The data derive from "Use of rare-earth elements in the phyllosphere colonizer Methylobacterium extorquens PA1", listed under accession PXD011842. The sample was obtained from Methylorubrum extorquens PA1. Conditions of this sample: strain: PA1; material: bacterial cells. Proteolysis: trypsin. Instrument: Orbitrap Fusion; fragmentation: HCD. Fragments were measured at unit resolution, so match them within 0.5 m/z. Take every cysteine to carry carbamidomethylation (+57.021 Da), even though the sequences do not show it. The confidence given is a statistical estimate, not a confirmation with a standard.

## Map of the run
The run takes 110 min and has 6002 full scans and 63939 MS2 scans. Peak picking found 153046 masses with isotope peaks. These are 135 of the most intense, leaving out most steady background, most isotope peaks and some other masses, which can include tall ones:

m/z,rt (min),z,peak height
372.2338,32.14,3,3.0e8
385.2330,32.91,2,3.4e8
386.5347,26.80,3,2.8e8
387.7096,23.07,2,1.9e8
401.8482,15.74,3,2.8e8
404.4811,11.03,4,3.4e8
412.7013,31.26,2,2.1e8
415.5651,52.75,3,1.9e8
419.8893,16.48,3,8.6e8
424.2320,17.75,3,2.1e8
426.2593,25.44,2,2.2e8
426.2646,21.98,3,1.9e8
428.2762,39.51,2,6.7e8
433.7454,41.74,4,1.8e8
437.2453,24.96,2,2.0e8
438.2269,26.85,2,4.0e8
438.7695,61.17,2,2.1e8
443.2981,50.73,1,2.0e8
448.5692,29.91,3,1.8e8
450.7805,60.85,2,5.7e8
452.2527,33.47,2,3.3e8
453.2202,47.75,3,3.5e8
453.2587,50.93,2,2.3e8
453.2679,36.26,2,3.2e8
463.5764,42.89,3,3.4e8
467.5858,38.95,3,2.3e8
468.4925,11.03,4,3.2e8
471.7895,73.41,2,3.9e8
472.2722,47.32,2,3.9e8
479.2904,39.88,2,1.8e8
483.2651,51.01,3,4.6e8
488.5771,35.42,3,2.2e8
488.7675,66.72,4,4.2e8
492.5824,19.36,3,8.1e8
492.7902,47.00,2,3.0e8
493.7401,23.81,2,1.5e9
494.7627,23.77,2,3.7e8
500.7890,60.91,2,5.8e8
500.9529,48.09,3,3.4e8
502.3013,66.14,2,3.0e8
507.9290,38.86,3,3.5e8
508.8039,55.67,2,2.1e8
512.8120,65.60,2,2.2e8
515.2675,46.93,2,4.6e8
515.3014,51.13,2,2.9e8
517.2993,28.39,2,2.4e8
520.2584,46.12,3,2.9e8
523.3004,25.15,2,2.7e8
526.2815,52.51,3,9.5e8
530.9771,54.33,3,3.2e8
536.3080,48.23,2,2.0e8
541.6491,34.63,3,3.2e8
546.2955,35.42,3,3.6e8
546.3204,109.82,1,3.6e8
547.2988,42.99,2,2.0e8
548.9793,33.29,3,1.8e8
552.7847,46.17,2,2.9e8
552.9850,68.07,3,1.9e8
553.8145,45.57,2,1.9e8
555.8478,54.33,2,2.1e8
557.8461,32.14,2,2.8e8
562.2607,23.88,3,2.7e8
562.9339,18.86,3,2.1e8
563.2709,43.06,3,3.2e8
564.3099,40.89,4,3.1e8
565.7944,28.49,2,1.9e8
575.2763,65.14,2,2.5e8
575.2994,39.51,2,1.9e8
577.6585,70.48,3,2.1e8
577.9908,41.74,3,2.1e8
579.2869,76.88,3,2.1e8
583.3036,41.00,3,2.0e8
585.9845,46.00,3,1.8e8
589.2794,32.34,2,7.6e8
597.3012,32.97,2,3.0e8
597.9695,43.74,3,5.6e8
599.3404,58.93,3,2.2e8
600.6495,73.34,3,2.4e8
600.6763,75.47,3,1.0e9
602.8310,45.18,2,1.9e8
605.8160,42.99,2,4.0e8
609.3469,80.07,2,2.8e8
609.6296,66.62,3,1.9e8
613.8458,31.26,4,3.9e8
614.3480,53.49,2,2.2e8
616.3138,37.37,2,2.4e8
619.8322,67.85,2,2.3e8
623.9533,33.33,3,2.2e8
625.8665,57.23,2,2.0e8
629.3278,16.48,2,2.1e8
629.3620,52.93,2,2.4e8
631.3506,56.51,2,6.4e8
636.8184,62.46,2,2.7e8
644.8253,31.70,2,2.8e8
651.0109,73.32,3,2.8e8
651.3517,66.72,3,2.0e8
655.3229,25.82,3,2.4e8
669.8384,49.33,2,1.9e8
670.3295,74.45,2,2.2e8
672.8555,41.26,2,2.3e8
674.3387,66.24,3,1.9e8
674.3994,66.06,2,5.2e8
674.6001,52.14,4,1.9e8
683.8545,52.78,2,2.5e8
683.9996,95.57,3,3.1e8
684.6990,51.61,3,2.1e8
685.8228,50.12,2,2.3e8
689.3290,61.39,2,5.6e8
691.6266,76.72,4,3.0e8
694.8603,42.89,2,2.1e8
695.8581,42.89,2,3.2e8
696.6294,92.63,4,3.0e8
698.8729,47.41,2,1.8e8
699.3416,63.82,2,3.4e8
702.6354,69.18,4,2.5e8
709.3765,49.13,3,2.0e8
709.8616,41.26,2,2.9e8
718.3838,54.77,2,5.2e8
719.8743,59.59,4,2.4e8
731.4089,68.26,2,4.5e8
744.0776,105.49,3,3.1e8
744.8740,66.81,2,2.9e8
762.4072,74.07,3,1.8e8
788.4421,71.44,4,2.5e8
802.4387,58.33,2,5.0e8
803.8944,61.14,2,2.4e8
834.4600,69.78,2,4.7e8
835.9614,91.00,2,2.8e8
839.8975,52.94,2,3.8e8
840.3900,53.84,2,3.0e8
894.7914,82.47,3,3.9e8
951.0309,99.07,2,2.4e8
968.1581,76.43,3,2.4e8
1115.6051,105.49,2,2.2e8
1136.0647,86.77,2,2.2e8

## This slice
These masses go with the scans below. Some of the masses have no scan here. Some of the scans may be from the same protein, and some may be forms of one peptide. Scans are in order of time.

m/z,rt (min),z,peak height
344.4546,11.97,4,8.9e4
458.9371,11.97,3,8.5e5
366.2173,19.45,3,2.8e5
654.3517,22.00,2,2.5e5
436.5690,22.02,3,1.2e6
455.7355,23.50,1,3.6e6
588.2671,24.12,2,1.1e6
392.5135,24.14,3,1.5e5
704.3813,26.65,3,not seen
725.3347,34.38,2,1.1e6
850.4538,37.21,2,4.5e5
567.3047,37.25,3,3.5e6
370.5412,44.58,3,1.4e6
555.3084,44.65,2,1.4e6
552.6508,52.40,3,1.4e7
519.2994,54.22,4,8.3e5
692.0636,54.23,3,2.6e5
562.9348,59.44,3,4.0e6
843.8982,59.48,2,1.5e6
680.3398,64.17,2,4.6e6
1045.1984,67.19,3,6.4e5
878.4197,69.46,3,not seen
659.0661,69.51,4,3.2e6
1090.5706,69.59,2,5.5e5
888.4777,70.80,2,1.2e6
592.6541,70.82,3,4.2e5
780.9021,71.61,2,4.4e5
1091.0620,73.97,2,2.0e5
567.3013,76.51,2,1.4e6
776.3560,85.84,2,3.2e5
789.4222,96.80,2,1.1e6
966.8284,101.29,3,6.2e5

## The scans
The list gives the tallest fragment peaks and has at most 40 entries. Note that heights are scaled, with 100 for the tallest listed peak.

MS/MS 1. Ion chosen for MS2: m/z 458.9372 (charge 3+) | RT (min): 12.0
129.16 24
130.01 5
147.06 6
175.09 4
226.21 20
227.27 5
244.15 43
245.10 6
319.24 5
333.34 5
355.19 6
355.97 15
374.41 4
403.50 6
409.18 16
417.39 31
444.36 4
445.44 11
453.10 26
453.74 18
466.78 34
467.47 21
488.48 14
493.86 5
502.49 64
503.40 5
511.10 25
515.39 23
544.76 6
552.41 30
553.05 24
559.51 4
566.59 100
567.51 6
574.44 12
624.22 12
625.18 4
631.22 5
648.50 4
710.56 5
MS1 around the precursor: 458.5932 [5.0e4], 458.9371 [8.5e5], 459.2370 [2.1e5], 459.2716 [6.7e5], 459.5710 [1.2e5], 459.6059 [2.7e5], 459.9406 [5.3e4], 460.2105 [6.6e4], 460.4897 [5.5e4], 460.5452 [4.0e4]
Peptide call: RRPSPAPAVAQPK (confidence 0.99)
Interpreted peaks: 129.16 (a(1)+ or y(1)-H2O+); 147.06 (y(1)+); 226.21 (y(2)-H2O+); 244.15 (y(2)+); 333.34 (b(6)++); 355.19 (y(3)-NH3+); 355.97 (y(7)++); 417.39 (b(8)++); 453.10 (prec-H2O+++); 466.78 (b(9)++); 502.49 (b(10)++); 566.59 (b(11)++); 710.56 (y(7)+)

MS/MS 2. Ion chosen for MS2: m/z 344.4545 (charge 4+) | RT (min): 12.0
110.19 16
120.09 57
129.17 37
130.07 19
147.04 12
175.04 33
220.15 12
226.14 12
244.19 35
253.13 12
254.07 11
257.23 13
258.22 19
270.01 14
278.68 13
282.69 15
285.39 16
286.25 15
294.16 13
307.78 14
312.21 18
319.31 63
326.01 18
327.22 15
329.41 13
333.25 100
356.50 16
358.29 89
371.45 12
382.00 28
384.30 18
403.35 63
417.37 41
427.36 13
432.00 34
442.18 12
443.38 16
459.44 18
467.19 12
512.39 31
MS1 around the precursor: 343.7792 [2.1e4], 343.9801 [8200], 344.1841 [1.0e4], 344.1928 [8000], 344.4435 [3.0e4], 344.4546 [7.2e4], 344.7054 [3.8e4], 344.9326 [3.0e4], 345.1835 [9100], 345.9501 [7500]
Same neutral mass as scan 1, at another charge and at about the same time. Recurring here: that scan's b(6)++, b(8)++, y(1)+ and y(2)+.
Peptide call: RRPSPAPAVAQPK (confidence 0.99)
Interpreted peaks: 129.17 (a(1)+ or y(1)-H2O+); 147.04 (y(1)+); 226.14 (y(2)-H2O+); 244.19 (y(2)+); 333.25 (b(6)++); 382.00 (b(7)++); 417.37 (b(8)++); 443.38 (y(4)+)

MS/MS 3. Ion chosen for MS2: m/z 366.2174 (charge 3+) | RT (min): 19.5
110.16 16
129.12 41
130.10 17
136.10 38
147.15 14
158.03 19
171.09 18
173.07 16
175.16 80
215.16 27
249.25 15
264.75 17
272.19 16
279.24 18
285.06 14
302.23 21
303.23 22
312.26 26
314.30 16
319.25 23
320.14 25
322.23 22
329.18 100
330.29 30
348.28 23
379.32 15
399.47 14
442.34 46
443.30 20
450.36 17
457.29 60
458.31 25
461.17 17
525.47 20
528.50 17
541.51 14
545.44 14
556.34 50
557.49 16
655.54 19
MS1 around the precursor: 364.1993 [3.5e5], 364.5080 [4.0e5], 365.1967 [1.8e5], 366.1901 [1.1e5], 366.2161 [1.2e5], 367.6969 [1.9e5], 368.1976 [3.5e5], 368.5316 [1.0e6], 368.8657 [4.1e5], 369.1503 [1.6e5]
Peptide call: YRHVVLPGR (confidence 0.99)
Interpreted peaks: 110.16 (imm(H)); 136.10 (imm(Y)); 175.16 (y(1)+); 215.16 (y(2)-NH3+); 302.23 (b(2)-H2O+); 303.23 (b(2)-NH3+); 319.25 (b(5)-H2O++); 320.14 (b(2)+); 329.18 (y(3)+); 442.34 (y(4)+); 457.29 (b(3)+); 458.31 (b(3)+ iso1); 541.51 (y(5)+); 556.34 (b(4)+); 557.49 (b(4)+ iso1); 655.54 (b(5)+)

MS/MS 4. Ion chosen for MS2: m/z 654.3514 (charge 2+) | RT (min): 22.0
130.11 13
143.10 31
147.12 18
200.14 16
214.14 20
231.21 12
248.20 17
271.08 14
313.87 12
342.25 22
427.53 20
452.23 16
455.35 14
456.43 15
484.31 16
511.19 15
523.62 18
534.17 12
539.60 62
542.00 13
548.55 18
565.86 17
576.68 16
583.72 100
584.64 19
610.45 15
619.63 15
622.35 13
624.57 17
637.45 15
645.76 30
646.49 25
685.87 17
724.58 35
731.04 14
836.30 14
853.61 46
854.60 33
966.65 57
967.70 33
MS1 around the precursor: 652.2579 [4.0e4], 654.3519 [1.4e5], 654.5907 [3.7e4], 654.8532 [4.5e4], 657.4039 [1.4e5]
Peptide call: AAAQLEGSKGFTK (confidence 0.99)
Interpreted peaks: 130.11 (y(1)-NH3+); 143.10 (b(2)+); 147.12 (y(1)+); 214.14 (b(3)+); 231.21 (y(2)-NH3+); 248.20 (y(2)+); 342.25 (b(4)+); 452.23 (y(4)+); 455.35 (b(5)+); 583.72 (y(11)++); 645.76 (prec-H2O++); 724.58 (y(7)+); 853.61 (y(8)+); 966.65 (y(9)+); 967.70 (y(9)+ iso1)

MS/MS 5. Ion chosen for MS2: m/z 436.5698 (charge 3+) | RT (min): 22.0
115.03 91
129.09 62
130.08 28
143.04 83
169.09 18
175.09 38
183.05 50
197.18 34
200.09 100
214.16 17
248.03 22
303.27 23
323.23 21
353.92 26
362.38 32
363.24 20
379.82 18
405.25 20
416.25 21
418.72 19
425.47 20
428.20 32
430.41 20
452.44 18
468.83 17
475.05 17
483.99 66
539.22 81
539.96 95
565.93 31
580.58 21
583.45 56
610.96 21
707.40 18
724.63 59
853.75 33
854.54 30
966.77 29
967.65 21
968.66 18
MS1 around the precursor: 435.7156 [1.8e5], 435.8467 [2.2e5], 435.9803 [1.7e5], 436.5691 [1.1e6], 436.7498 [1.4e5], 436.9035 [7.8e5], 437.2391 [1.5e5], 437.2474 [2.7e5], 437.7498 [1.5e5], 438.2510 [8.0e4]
The same neutral mass as scan 4, in a different charge state and at about the same time. The peaks in common include scan 4's b(2)+, b(3)+, y(4)+, y(7)+, y(8)+, y(9)+ and y(11)++.
Peptide call: AAAQLEGSKGFTK (confidence 0.99)
Interpreted peaks: 143.04 (b(2)+); 214.16 (b(3)+); 323.23 (y(9)+++); 353.92 (y(7)-H2O++); 452.44 (y(4)+); 475.05 (y(9)-H2O++); 483.99 (y(9)++); 580.58 (y(5)+); 583.45 (y(11)++); 724.63 (y(7)+); 853.75 (y(8)+); 966.77 (y(9)+); 967.65 (y(9)+ iso1)

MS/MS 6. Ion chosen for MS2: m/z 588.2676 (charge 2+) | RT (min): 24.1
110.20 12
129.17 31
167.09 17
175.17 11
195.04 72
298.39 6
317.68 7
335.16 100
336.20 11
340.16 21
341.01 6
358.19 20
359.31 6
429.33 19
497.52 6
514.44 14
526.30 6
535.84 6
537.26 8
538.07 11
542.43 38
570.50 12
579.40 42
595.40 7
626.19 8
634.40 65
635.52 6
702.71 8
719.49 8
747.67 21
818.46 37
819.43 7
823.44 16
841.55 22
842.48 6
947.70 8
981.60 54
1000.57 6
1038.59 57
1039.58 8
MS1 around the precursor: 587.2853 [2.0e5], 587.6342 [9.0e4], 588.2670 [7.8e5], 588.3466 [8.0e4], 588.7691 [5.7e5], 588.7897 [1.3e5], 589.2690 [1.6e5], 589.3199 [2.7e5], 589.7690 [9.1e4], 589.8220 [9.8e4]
Peptide call: HGYALPSDCR (confidence 0.99)
Interpreted peaks: 167.09 (a(2)+); 175.17 (y(1)+); 195.04 (b(2)+); 317.68 (y(5)++); 335.16 (y(2)+); 340.16 (b(3)-H2O+); 358.19 (b(3)+); 359.31 (b(3)+ iso1); 429.33 (b(4)+); 514.44 (a(5)+); 537.26 (y(4)+); 542.43 (b(5)+); 579.40 (prec-H2O++); 634.40 (y(5)+); 635.52 (y(5)+ iso1); 747.67 (y(6)+); 818.46 (y(7)+); 819.43 (y(7)+ iso1); 823.44 (b(8)-H2O+); 841.55 (b(8)+); 842.48 (b(8)+ iso1); 981.60 (y(8)+); 1038.59 (y(9)+); 1039.58 (y(9)+ iso1)

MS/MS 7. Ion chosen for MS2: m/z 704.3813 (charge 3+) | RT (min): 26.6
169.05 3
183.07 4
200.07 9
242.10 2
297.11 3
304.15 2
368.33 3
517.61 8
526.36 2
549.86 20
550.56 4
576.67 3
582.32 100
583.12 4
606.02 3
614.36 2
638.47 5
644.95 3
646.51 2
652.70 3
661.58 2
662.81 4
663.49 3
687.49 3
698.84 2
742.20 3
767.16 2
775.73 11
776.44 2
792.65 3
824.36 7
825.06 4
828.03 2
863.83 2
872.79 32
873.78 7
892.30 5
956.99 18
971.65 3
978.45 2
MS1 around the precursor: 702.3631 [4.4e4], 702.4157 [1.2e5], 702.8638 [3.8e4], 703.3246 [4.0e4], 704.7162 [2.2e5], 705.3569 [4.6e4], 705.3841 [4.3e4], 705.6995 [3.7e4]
Peptide call: AQPAPPPQPAPGYARPSRPR (confidence 0.90)
Interpreted peaks: 183.07 (b(2)-NH3+); 200.07 (b(2)+); 297.11 (b(3)+); 368.33 (b(4)+); 517.61 (y(14)+++ or b(11)-H2O++); 549.86 (y(15)+++); 582.32 (y(16)+++); 662.81 (y(12)++); 775.73 (y(14)++); 872.79 (y(16)++); 956.99 (y(18)++)

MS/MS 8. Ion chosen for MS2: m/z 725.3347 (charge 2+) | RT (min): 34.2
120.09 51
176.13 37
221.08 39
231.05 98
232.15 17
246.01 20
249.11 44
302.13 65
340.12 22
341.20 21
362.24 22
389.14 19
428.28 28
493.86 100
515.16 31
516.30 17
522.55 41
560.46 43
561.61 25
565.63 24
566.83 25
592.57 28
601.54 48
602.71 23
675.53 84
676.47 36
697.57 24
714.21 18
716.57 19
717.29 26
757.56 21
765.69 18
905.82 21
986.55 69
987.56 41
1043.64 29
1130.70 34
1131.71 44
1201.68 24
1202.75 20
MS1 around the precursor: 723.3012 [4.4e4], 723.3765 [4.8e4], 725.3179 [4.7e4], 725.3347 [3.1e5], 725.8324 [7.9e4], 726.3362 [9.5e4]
Peptide call: FTASGPDVDGQEAR (confidence 0.99)
Interpreted peaks: 493.86 (y(9)++); 522.55 (y(10)++); 560.46 (y(5)+); 592.57 (y(12)-H2O++); 601.54 (y(12)++); 675.53 (y(6)+); 716.57 (prec-H2O++); 757.56 (b(8)-H2O+ or y(7)-NH3+); 986.55 (y(9)+); 987.56 (y(9)+ iso1); 1043.64 (y(10)+); 1130.70 (y(11)+); 1201.68 (y(12)+); 1202.75 (y(12)+ iso1)

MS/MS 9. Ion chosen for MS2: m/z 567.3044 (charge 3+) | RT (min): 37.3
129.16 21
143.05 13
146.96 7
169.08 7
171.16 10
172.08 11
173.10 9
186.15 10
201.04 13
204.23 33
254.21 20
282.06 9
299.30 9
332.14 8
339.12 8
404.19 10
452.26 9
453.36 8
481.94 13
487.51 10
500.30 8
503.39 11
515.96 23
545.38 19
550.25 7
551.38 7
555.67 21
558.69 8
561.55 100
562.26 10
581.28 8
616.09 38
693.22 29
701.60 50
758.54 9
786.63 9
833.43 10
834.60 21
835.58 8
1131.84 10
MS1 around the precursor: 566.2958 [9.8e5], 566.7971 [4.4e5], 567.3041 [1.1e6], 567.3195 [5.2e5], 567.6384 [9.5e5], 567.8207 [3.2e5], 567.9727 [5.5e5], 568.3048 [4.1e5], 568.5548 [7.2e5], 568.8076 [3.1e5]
Peptide call: QGIGNVTGNDKLVAEGK (confidence 0.99)
Interpreted peaks: 129.16 (y(1)-H2O+); 146.96 (y(1)+); 169.08 (b(2)-NH3+); 186.15 (b(2)+); 204.23 (y(2)+); 299.30 (b(3)+); 404.19 (y(4)+); 452.26 (b(5)-H2O+); 487.51 (y(9)++); 503.39 (y(5)+); 515.96 (y(10)++); 551.38 (b(6)-H2O+); 561.55 (prec-H2O+++); 616.09 (y(12)++); 701.60 (y(14)++); 786.63 (y(16)++); 1131.84 (y(11)+)

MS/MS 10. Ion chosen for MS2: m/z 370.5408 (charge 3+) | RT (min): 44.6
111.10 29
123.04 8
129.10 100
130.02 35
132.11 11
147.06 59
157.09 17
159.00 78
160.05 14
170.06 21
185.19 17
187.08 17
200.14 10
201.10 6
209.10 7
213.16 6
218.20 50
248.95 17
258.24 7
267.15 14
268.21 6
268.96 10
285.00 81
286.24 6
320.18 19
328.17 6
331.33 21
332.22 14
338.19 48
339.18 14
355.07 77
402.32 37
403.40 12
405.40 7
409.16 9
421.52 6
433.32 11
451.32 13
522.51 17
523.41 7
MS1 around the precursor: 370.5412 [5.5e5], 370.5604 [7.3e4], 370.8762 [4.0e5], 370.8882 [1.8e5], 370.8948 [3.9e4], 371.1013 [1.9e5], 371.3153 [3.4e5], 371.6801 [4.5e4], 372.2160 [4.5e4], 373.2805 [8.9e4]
Peptide call: EHALAWAIAK (confidence 0.99)
Interpreted peaks: 147.06 (y(1)+); 159.00 (imm(W)); 200.14 (y(2)-H2O+); 218.20 (y(2)+); 267.15 (b(2)+); 320.18 (b(3)-H2O+); 331.33 (y(3)+); 338.19 (b(3)+); 355.07 (b(6)++); 402.32 (y(4)+); 403.40 (y(4)+ iso1); 433.32 (b(4)-H2O+); 451.32 (b(4)+)

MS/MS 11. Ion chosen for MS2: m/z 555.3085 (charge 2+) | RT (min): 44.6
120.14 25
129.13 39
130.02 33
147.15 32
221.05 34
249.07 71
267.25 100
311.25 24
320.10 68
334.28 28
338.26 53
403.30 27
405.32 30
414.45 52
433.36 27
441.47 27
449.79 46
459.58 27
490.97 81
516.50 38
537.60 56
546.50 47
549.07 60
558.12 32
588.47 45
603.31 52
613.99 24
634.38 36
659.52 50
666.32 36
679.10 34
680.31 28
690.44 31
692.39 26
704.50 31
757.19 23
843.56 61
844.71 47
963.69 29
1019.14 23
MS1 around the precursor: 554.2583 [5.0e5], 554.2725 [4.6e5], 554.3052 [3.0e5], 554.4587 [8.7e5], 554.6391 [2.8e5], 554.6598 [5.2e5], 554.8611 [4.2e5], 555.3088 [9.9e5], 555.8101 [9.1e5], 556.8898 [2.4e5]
Same neutral mass as scan 10, at another charge and at about the same time. Recurring here: scan 10's b(2)+, b(3)+ and y(1)+.
Peptide call: EHALAWAIAK (confidence 0.99)
Interpreted peaks: 129.13 (y(1)-H2O+); 147.15 (y(1)+); 267.25 (b(2)+); 338.26 (b(3)+); 433.36 (b(4)-H2O+); 490.97 (y(9)++); 546.50 (prec-H2O++); 588.47 (y(5)+); 659.52 (y(6)+); 690.44 (b(6)-H2O+); 843.56 (y(8)+); 963.69 (b(9)+ or y(9)-NH3+)

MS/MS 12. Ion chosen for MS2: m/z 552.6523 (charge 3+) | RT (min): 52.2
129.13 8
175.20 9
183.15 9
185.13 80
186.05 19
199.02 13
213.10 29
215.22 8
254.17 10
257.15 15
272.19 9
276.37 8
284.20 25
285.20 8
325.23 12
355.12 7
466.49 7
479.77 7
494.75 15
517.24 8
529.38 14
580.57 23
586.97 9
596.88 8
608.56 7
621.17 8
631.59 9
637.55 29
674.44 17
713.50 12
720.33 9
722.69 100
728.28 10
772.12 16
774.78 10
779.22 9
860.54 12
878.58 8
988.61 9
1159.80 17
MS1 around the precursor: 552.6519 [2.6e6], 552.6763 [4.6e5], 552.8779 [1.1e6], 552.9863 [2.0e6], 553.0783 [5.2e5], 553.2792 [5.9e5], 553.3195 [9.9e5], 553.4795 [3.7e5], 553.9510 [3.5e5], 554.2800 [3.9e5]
Peptide call: VLAVTALGASVGQAKDR (confidence 0.99)
Interpreted peaks: 175.20 (y(1)+); 185.13 (a(2)+); 213.10 (b(2)+); 272.19 (y(2)-H2O+); 284.20 (b(3)+); 494.75 (y(10)++); 586.97 (y(12)++); 637.55 (y(13)++); 674.44 (y(6)+); 713.50 (y(15)-H2O++); 722.69 (y(15)++); 779.22 (y(16)++); 860.54 (y(8)+); 988.61 (y(10)+)

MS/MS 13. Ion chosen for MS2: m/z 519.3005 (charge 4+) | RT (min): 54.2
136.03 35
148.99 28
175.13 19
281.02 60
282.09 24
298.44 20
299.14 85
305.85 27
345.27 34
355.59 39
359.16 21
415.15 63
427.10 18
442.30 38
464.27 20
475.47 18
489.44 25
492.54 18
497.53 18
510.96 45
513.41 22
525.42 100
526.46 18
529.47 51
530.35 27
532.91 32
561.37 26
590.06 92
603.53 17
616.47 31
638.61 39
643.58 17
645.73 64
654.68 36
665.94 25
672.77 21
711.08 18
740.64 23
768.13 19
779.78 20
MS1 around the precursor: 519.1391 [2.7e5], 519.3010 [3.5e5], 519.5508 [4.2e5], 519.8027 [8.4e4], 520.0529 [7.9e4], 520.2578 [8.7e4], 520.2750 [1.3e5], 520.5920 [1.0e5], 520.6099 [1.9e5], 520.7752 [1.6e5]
Peptide call: LRGVVLEEGGPTSHIAIVAR (confidence 0.99)
Interpreted peaks: 136.03 (b(2)++); 175.13 (y(1)+); 299.14 (a(3)+); 345.27 (y(3)+); 525.42 (b(5)+); 526.46 (b(5)+ iso1); 529.47 (y(5)+); 532.91 (y(10)++); 561.37 (y(11)++); 590.06 (y(12)++); 638.61 (b(6)+); 654.68 (y(13)++ or y(19)+++); 779.78 (y(7)+)

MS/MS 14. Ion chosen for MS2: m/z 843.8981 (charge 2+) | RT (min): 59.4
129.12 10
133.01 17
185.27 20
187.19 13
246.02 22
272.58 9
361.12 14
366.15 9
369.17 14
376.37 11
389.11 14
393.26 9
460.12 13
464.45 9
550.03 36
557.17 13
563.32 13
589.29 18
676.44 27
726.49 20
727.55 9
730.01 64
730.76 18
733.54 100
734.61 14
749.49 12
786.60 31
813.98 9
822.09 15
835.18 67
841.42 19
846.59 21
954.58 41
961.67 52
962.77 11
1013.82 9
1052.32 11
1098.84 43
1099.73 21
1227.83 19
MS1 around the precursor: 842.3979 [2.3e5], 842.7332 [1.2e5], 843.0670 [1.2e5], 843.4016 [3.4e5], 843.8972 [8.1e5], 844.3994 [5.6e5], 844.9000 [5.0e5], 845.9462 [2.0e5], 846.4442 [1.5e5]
Peptide call: DLCAEHDIPTAAFAR (confidence 0.99)
Interpreted peaks: 361.12 (a(3)+); 376.37 (y(3)-NH3+); 389.11 (b(3)+); 393.26 (y(3)+); 460.12 (b(4)+); 464.45 (y(4)+); 550.03 (y(10)++); 589.29 (b(5)+); 726.49 (b(6)+); 727.55 (b(6)+ iso1); 730.01 (y(13)++); 733.54 (y(7)+); 734.61 (y(7)+ iso1); 786.60 (y(14)++); 835.18 (prec-H2O++); 841.42 (b(7)+); 846.59 (y(8)+); 954.58 (b(8)+); 961.67 (y(9)+); 962.77 (y(9)+ iso1); 1098.84 (y(10)+); 1099.73 (y(10)+ iso1); 1227.83 (y(11)+)

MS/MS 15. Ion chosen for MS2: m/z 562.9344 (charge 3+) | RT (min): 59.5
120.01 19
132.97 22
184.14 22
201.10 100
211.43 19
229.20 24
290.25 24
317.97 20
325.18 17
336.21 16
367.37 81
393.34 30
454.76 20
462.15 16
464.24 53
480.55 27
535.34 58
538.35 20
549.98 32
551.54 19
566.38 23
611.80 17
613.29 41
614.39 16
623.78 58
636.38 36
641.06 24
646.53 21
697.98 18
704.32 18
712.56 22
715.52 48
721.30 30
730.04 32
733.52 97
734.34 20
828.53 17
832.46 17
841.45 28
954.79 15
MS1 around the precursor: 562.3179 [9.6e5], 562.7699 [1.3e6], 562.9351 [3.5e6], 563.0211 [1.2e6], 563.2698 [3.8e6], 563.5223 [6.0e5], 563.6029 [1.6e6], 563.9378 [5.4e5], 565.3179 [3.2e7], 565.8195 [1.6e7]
The same neutral mass as scan 14, at another charge and at about the same time. Shared peaks include that scan's b(7)+, y(3)+, y(4)+, y(7)+, y(10)++ and y(13)++.
Peptide call: DLCAEHDIPTAAFAR (confidence 0.99)
Interpreted peaks: 120.01 (imm(F)); 201.10 (a(2)+); 229.20 (b(2)+); 367.37 (y(7)++); 393.34 (y(3)+); 464.24 (y(4)+); 535.34 (y(5)+); 549.98 (y(10)++); 636.38 (y(6)+); 641.06 (y(12)-H2O++); 712.56 (b(13)-H2O++); 730.04 (y(13)++); 733.52 (y(7)+); 734.34 (y(7)+ iso1); 828.53 (y(8)-H2O+); 841.45 (b(7)+)

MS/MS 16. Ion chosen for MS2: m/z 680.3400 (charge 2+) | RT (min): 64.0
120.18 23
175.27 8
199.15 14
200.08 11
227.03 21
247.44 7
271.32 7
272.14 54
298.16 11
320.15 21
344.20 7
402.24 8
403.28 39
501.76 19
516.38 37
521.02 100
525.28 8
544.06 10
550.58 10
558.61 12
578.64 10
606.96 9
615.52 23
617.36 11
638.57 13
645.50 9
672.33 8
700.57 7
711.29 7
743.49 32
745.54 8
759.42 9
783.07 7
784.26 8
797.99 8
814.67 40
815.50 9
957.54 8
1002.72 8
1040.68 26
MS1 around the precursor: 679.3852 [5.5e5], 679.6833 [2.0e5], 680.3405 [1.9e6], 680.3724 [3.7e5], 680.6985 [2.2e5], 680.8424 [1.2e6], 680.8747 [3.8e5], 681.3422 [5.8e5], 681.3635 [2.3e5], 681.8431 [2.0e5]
Peptide call: FGDPEAQVLMPR (confidence 0.99)
Interpreted peaks: 175.27 (y(1)+); 272.14 (y(2)+); 320.15 (b(3)+); 403.28 (y(3)+); 516.38 (y(4)+); 521.02 (y(9)++); 578.64 (y(10)++); 606.96 (y(11)++); 615.52 (y(5)+); 617.36 (b(6)+); 743.49 (y(6)+); 814.67 (y(7)+); 815.50 (y(7)+ iso1); 957.54 (b(9)+); 1040.68 (y(9)+)

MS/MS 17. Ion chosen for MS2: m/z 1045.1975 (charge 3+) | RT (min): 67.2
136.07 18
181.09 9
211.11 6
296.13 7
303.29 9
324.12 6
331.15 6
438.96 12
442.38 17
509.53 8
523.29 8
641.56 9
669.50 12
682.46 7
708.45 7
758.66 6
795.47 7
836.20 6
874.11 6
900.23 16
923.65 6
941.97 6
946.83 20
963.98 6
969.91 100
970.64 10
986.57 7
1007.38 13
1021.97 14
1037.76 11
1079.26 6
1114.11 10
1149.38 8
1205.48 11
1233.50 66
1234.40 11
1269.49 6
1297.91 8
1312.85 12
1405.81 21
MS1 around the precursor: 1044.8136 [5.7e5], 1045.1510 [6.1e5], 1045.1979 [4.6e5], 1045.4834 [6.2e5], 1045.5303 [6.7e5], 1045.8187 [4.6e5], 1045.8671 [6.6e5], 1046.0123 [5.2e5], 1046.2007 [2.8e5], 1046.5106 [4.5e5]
Peptide call: GGLPSEQPAAAIAATPGEGGAGLGVDDTAAIDRK (confidence 0.60)
Interpreted peaks: 303.29 (y(2)+); 523.29 (b(6)-H2O+); 669.50 (b(7)+); 758.66 (y(16)++); 900.23 (y(19)++); 969.91 (y(31)+++); 1007.38 (y(32)+++ or b(24)-H2O++); 1021.97 (y(22)++); 1149.38 (y(25)++); 1233.50 (y(27)++); 1312.85 (y(13)-H2O+)

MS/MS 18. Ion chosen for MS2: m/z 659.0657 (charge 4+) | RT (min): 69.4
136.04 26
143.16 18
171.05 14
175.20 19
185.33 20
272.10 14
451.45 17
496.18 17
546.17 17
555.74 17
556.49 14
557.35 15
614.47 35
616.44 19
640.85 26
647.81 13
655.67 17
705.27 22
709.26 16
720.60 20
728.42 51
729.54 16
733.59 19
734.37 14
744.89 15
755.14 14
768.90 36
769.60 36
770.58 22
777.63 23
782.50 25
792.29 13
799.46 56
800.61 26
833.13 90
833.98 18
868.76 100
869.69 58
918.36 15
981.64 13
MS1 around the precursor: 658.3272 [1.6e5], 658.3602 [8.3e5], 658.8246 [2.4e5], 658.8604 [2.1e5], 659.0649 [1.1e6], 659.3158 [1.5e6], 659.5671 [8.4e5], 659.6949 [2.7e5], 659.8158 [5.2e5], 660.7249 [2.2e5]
Peptide call: AYLAHPVAMMHADGAQAVANYFER (confidence 0.99)
Interpreted peaks: 136.04 (imm(Y)); 175.20 (y(1)+); 451.45 (y(3)+); 614.47 (y(4)+); 647.81 (b(12)++); 705.27 (b(13)++); 728.42 (y(5)+); 729.54 (y(5)+ iso1); 733.59 (b(14)++); 768.90 (b(15)++); 777.63 (b(22)+++); 782.50 (y(6)-NH3+); 799.46 (y(6)+); 800.61 (y(6)+ iso1); 833.13 (b(16)++); 868.76 (b(17)++); 918.36 (b(18)++)

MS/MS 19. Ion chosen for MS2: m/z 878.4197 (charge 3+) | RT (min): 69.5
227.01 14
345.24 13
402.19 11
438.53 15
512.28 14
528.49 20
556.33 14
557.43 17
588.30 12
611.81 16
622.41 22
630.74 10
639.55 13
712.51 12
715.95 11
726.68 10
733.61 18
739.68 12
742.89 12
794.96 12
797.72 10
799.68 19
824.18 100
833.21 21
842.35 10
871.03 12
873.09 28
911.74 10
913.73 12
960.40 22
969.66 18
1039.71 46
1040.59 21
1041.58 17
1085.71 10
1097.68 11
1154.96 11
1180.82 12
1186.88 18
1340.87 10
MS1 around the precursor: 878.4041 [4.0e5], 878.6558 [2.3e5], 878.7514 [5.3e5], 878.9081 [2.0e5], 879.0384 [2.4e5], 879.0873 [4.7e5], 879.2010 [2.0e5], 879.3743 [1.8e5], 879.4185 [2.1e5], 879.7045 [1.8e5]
Same neutral mass as scan 18, at another charge and at about the same time. Recurring here: scan 18's b(14)++, b(16)++ and y(6)+.
Peptide call: AYLAHPVAMMHADGAQAVANYFER (confidence 0.90)
Interpreted peaks: 528.49 (a(5)+); 556.33 (b(5)+); 733.61 (b(14)++); 799.68 (y(6)+); 824.18 (b(16)-H2O++); 833.21 (b(16)++); 969.66 (y(8)+); 1039.71 (y(19)++); 1085.71 (b(10)+); 1097.68 (y(9)+); 1340.87 (y(12)+)

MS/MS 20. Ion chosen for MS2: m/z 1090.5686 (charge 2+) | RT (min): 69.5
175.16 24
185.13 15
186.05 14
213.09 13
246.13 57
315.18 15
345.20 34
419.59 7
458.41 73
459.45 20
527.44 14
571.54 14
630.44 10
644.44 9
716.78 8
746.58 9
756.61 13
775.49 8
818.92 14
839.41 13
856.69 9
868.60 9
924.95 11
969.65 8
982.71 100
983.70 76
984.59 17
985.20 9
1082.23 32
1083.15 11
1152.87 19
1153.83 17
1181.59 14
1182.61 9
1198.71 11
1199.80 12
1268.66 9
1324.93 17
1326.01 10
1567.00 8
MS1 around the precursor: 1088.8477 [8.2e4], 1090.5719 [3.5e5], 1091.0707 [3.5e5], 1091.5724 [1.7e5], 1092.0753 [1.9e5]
Peptide call: LVGQESQNGDGLPENAILVAR (confidence 0.99)
Interpreted peaks: 175.16 (y(1)+); 246.13 (y(2)+); 345.20 (y(3)+); 458.41 (y(4)+); 459.45 (y(4)+ iso1); 527.44 (b(5)+); 571.54 (y(5)+); 756.61 (y(7)+); 839.41 (b(8)-NH3+); 856.69 (b(8)+); 868.60 (y(8)-NH3+); 982.71 (y(9)+); 983.70 (y(9)+ iso1); 1152.87 (y(11)+); 1181.59 (b(12)-NH3+); 1182.61 (b(12)-NH3+ iso1); 1198.71 (b(12)+); 1324.93 (y(13)+); 1326.01 (y(13)+ iso1); 1567.00 (y(15)+)

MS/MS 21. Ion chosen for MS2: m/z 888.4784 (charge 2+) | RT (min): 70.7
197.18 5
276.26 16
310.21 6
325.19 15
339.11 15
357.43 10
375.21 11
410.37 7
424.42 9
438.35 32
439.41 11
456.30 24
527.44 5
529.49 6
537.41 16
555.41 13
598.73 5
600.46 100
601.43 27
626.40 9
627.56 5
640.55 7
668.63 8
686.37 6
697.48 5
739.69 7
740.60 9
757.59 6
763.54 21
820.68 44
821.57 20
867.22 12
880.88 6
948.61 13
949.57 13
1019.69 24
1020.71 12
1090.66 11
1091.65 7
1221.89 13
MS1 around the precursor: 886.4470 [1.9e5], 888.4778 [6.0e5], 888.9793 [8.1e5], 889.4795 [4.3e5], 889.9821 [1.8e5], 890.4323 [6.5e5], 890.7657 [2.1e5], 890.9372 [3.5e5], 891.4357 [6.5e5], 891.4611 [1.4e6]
Peptide call: AALTVVMAAQGYPGAVTR (confidence 0.99)
Interpreted peaks: 276.26 (y(2)+); 357.43 (b(4)+ or y(3)-H2O+); 375.21 (y(3)+); 438.35 (b(5)-H2O+); 439.41 (b(5)-H2O+ iso1); 456.30 (b(5)+); 527.44 (a(6)+); 537.41 (b(6)-H2O+); 555.41 (b(6)+); 600.46 (y(6)+); 601.43 (y(6)+ iso1); 668.63 (b(7)-H2O+); 686.37 (b(7)+); 739.69 (b(8)-H2O+); 757.59 (b(8)+); 763.54 (y(7)+); 820.68 (y(8)+); 821.57 (y(8)+ iso1); 948.61 (y(9)+); 1019.69 (y(10)+); 1020.71 (y(10)+ iso1); 1090.66 (y(11)+); 1091.65 (y(11)+ iso1); 1221.89 (y(12)+)

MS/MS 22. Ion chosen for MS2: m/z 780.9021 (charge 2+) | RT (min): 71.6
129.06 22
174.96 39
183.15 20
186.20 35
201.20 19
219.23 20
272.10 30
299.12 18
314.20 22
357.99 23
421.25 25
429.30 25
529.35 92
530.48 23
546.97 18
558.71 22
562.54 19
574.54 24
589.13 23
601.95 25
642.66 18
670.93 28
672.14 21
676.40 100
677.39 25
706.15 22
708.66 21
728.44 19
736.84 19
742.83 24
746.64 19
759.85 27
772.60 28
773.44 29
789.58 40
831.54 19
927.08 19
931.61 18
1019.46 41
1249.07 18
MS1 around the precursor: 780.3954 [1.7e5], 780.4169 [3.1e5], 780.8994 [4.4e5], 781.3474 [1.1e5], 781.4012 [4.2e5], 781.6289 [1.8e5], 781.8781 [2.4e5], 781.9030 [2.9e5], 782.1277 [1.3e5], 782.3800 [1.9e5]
Peptide call: IAEEVTELFPEQR (confidence 0.80)
Interpreted peaks: 174.96 (y(1)+); 314.20 (b(3)+); 529.35 (y(4)+); 530.48 (y(4)+ iso1); 676.40 (y(5)+); 677.39 (y(5)+ iso1); 789.58 (y(6)+); 1019.46 (y(8)+)

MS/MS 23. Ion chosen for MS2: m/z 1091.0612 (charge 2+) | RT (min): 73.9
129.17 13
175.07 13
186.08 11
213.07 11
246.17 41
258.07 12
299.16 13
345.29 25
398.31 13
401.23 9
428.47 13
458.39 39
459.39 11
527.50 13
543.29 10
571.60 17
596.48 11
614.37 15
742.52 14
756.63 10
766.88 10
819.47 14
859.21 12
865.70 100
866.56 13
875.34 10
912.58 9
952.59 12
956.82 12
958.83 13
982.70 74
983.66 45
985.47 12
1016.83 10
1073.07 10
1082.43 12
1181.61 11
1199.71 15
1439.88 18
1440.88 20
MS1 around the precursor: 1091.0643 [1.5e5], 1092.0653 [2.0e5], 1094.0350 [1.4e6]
Relative to scan 20, this peptide measures about 0.99 Da heavier. Shared peaks include that scan's b(5)+, y(1)+, y(2)+, y(3)+, y(4)+, y(5)+, y(7)+ and y(9)+.
Peptide call: LVGQESQN[Deamidated]GDGLPENAILVAR (confidence 0.70)
Interpreted peaks: 175.07 (y(1)+); 246.17 (y(2)+); 345.29 (y(3)+); 398.31 (b(4)+); 458.39 (y(4)+); 459.39 (y(4)+ iso1); 527.50 (b(5)+); 571.60 (y(5)+); 596.48 (b(6)-H2O+); 614.37 (b(6)+); 742.52 (b(7)+); 756.63 (y(7)+); 956.82 (y(18)++); 982.70 (y(9)+); 983.66 (y(9)+ iso1); 1082.43 (prec-H2O++); 1181.61 (b(12)-H2O+); 1199.71 (b(12)+); 1439.88 (y(14)+); 1440.88 (y(14)+ iso1)

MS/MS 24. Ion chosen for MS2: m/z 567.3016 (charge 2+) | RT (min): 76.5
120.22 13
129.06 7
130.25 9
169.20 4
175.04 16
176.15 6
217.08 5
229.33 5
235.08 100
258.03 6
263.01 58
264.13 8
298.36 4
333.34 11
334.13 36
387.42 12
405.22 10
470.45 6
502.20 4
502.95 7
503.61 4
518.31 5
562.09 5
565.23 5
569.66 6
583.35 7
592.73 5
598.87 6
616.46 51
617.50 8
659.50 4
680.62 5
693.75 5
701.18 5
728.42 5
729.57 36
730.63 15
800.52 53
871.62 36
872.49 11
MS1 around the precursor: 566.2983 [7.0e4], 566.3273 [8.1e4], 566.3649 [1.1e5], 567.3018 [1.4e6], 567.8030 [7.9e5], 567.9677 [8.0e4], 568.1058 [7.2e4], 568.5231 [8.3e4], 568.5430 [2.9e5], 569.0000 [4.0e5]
Peptide call: DFAAINDLVR (confidence 0.99)
Interpreted peaks: 120.22 (imm(F)); 175.04 (y(1)+); 235.08 (a(2)+); 263.01 (b(2)+); 334.13 (b(3)+); 387.42 (y(3)+); 405.22 (b(4)+); 502.20 (y(4)+); 518.31 (b(5)+); 616.46 (y(5)+); 617.50 (y(5)+ iso1); 729.57 (y(6)+); 730.63 (y(6)+ iso1); 800.52 (y(7)+); 871.62 (y(8)+); 872.49 (y(8)+ iso1)

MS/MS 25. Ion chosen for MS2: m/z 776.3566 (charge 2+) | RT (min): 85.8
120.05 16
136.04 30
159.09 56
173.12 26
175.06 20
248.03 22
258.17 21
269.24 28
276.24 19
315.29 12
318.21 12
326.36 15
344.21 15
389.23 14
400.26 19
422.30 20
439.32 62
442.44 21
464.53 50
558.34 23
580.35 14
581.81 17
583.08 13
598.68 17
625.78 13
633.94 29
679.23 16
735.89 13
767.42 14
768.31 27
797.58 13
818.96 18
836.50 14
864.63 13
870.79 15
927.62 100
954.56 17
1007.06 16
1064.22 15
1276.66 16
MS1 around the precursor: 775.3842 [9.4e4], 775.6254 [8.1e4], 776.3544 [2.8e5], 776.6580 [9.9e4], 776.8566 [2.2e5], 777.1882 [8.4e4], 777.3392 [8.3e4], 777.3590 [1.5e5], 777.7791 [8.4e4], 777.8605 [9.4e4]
Peptide call: QFYWPWEDQPR (confidence 0.95)
Interpreted peaks: 120.05 (imm(F)); 136.04 (imm(Y)); 159.09 (imm(W)); 175.06 (y(1)+); 258.17 (b(2)-H2O+); 276.24 (b(2)+); 400.26 (y(3)+); 422.30 (b(3)-NH3+); 439.32 (b(3)+); 464.53 (y(7)++); 767.42 (prec-H2O++); 927.62 (y(7)+); 1276.66 (y(9)+)

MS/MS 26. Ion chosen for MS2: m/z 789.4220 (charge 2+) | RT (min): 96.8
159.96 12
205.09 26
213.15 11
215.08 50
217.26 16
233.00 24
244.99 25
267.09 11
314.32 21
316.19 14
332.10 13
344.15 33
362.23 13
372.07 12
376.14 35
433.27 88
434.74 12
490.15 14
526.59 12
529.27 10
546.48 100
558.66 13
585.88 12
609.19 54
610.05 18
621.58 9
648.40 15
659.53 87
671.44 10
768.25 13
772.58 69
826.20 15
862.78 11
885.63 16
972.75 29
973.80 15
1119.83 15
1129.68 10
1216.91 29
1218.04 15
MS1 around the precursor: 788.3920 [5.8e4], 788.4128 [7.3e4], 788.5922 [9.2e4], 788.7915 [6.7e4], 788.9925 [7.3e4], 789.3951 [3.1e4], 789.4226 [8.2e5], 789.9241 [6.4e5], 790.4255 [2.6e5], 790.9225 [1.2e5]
Peptide call: MTEPFSILLIGSGGR (confidence 0.99)
Interpreted peaks: 205.09 (a(2)+); 215.08 (b(2)-H2O+); 233.00 (b(2)+); 344.15 (b(3)-H2O+); 362.23 (b(3)+); 376.14 (y(4)+); 433.27 (y(5)+); 546.48 (y(6)+); 609.19 (y(12)++); 659.53 (y(7)+); 772.58 (y(8)+); 885.63 (y(9)+); 972.75 (y(10)+); 973.80 (y(10)+ iso1); 1119.83 (y(11)+); 1216.91 (y(12)+); 1218.04 (y(12)+ iso1)

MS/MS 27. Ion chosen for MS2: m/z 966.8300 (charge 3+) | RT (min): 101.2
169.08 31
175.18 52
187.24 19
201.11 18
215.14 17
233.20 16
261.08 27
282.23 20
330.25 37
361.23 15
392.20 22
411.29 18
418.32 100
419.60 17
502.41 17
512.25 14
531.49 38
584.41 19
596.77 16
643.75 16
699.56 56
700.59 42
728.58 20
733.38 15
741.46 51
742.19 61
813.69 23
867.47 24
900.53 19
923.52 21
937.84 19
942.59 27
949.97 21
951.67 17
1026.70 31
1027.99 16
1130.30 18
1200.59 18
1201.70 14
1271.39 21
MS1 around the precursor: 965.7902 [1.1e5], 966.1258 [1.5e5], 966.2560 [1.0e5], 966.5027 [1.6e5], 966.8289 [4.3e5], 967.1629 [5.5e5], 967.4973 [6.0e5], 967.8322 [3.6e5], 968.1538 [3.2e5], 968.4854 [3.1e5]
Peptide call: TLDIGGDKILPYMPALEEENPALGWR (confidence 0.99)
Interpreted peaks: 175.18 (y(1)+); 187.24 (a(2)+); 215.14 (b(2)+); 330.25 (b(3)+); 361.23 (y(2)+); 418.32 (y(3)+); 531.49 (y(4)+); 584.41 (y(5)-H2O+); 699.56 (y(6)+); 741.46 (y(13)++); 942.59 (y(8)+); 1026.70 (b(10)+); 1200.59 (y(10)+); 1201.70 (y(10)+ iso1)

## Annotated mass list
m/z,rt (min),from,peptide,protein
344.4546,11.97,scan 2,RRPSPAPAVAQPK,SGNH hydrolase-type esterase domain-containing protein (A0A2N9ANZ5)
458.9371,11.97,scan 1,RRPSPAPAVAQPK,SGNH hydrolase-type esterase domain-containing protein (A0A2N9ANZ5)
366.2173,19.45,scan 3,YRHVVLPGR,priA
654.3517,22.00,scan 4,AAAQLEGSKGFTK,purD
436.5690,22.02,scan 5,AAAQLEGSKGFTK,purD
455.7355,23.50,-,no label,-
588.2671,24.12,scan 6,HGYALPSDCR,phosphoenolpyruvate--protein phosphotransferase (B7L248)
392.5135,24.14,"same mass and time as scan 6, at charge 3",HGYALPSDCR,phosphoenolpyruvate--protein phosphotransferase (B7L248)
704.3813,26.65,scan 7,AQPAPPPQPAPGYARPSRPR,SGNH hydrolase-type esterase domain-containing protein (A0A2N9ANZ5)
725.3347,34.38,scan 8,FTASGPDVDGQEAR,SGNH hydrolase-type esterase domain-containing protein (A0A2N9ANZ5)
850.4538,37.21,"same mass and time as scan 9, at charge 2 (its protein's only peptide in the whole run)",QGIGNVTGNDKLVAEGK,CsbD family protein (A0AAX3WIZ9) (rests on one peptide)
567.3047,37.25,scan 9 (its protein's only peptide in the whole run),QGIGNVTGNDKLVAEGK,CsbD family protein (A0AAX3WIZ9) (rests on one peptide)
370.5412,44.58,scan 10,EHALAWAIAK,purD
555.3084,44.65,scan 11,EHALAWAIAK,purD
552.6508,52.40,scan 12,VLAVTALGASVGQAKDR,purD
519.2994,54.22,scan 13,LRGVVLEEGGPTSHIAIVAR,phosphoenolpyruvate--protein phosphotransferase (B7L248)
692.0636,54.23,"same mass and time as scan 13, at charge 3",LRGVVLEEGGPTSHIAIVAR,phosphoenolpyruvate--protein phosphotransferase (B7L248)
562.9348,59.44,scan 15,DLCAEHDIPTAAFAR,purD
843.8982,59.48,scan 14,DLCAEHDIPTAAFAR,purD
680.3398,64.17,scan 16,FGDPEAQVLMPR,purD
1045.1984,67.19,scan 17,GGLPSEQPAAAIAATPGEGGAGLGVDDTAAIDRK (uncertain),"SGNH hydrolase-type esterase domain-containing protein (A0A2N9ANZ5), if the peptide is right"
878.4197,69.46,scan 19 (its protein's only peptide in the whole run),AYLAHPVAMMHADGAQAVANYFER,Uncharacterized protein (A0AAX3WN26) (rests on one peptide)
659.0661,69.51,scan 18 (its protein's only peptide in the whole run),AYLAHPVAMMHADGAQAVANYFER,Uncharacterized protein (A0AAX3WN26) (rests on one peptide)
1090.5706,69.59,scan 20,LVGQESQNGDGLPENAILVAR,phosphoenolpyruvate--protein phosphotransferase (B7L248)
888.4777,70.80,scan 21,AALTVVMAAQGYPGAVTR,purD
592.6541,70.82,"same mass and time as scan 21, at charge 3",AALTVVMAAQGYPGAVTR,purD
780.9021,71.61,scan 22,IAEEVTELFPEQR (uncertain),"priA, if the peptide is right"
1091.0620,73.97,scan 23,LVGQESQN[Deamidated]GDGLPENAILVAR (uncertain),"phosphoenolpyruvate--protein phosphotransferase (B7L248), if the peptide is right"
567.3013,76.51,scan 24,DFAAINDLVR,SGNH hydrolase-type esterase domain-containing protein (A0A2N9ANZ5)
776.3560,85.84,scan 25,QFYWPWEDQPR,SGNH hydrolase-type esterase domain-containing protein (A0A2N9ANZ5)
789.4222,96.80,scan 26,MTEPFSILLIGSGGR,purD
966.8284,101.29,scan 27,TLDIGGDKILPYMPALEEENPALGWR,phosphoenolpyruvate--protein phosphotransferase (B7L248)

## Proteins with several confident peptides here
- Scans 1, 2, 7, 8, 24 and 25: 5 peptides of SGNH hydrolase-type esterase domain-containing protein (TK0001_2453, A0A2N9ANZ5, Methylorubrum extorquens). These scans cover residues 91-121, 146-158, 296-305 and 329-342 of its 487 residues. Scan 17 may belong here too.
- Scans 4, 5, 10, 11, 12, 14, 15, 16, 21 and 26: 7 peptides of Phosphoribosylamine--glycine ligase (purD, A0AAX3WDQ7, Methylorubrum extorquens). These scans cover residues 1-25, 100-127, 289-300, 329-346 and 386-402 of its 435 residues.
- Scans 6, 13, 20 and 27: 4 peptides of phosphoenolpyruvate--protein phosphotransferase (Mchl_0920, B7L248, Methylorubrum extorquens). These scans cover residues 317-337, 352-371, 509-534 and 592-601 of its 753 residues. Scan 23 may belong here too.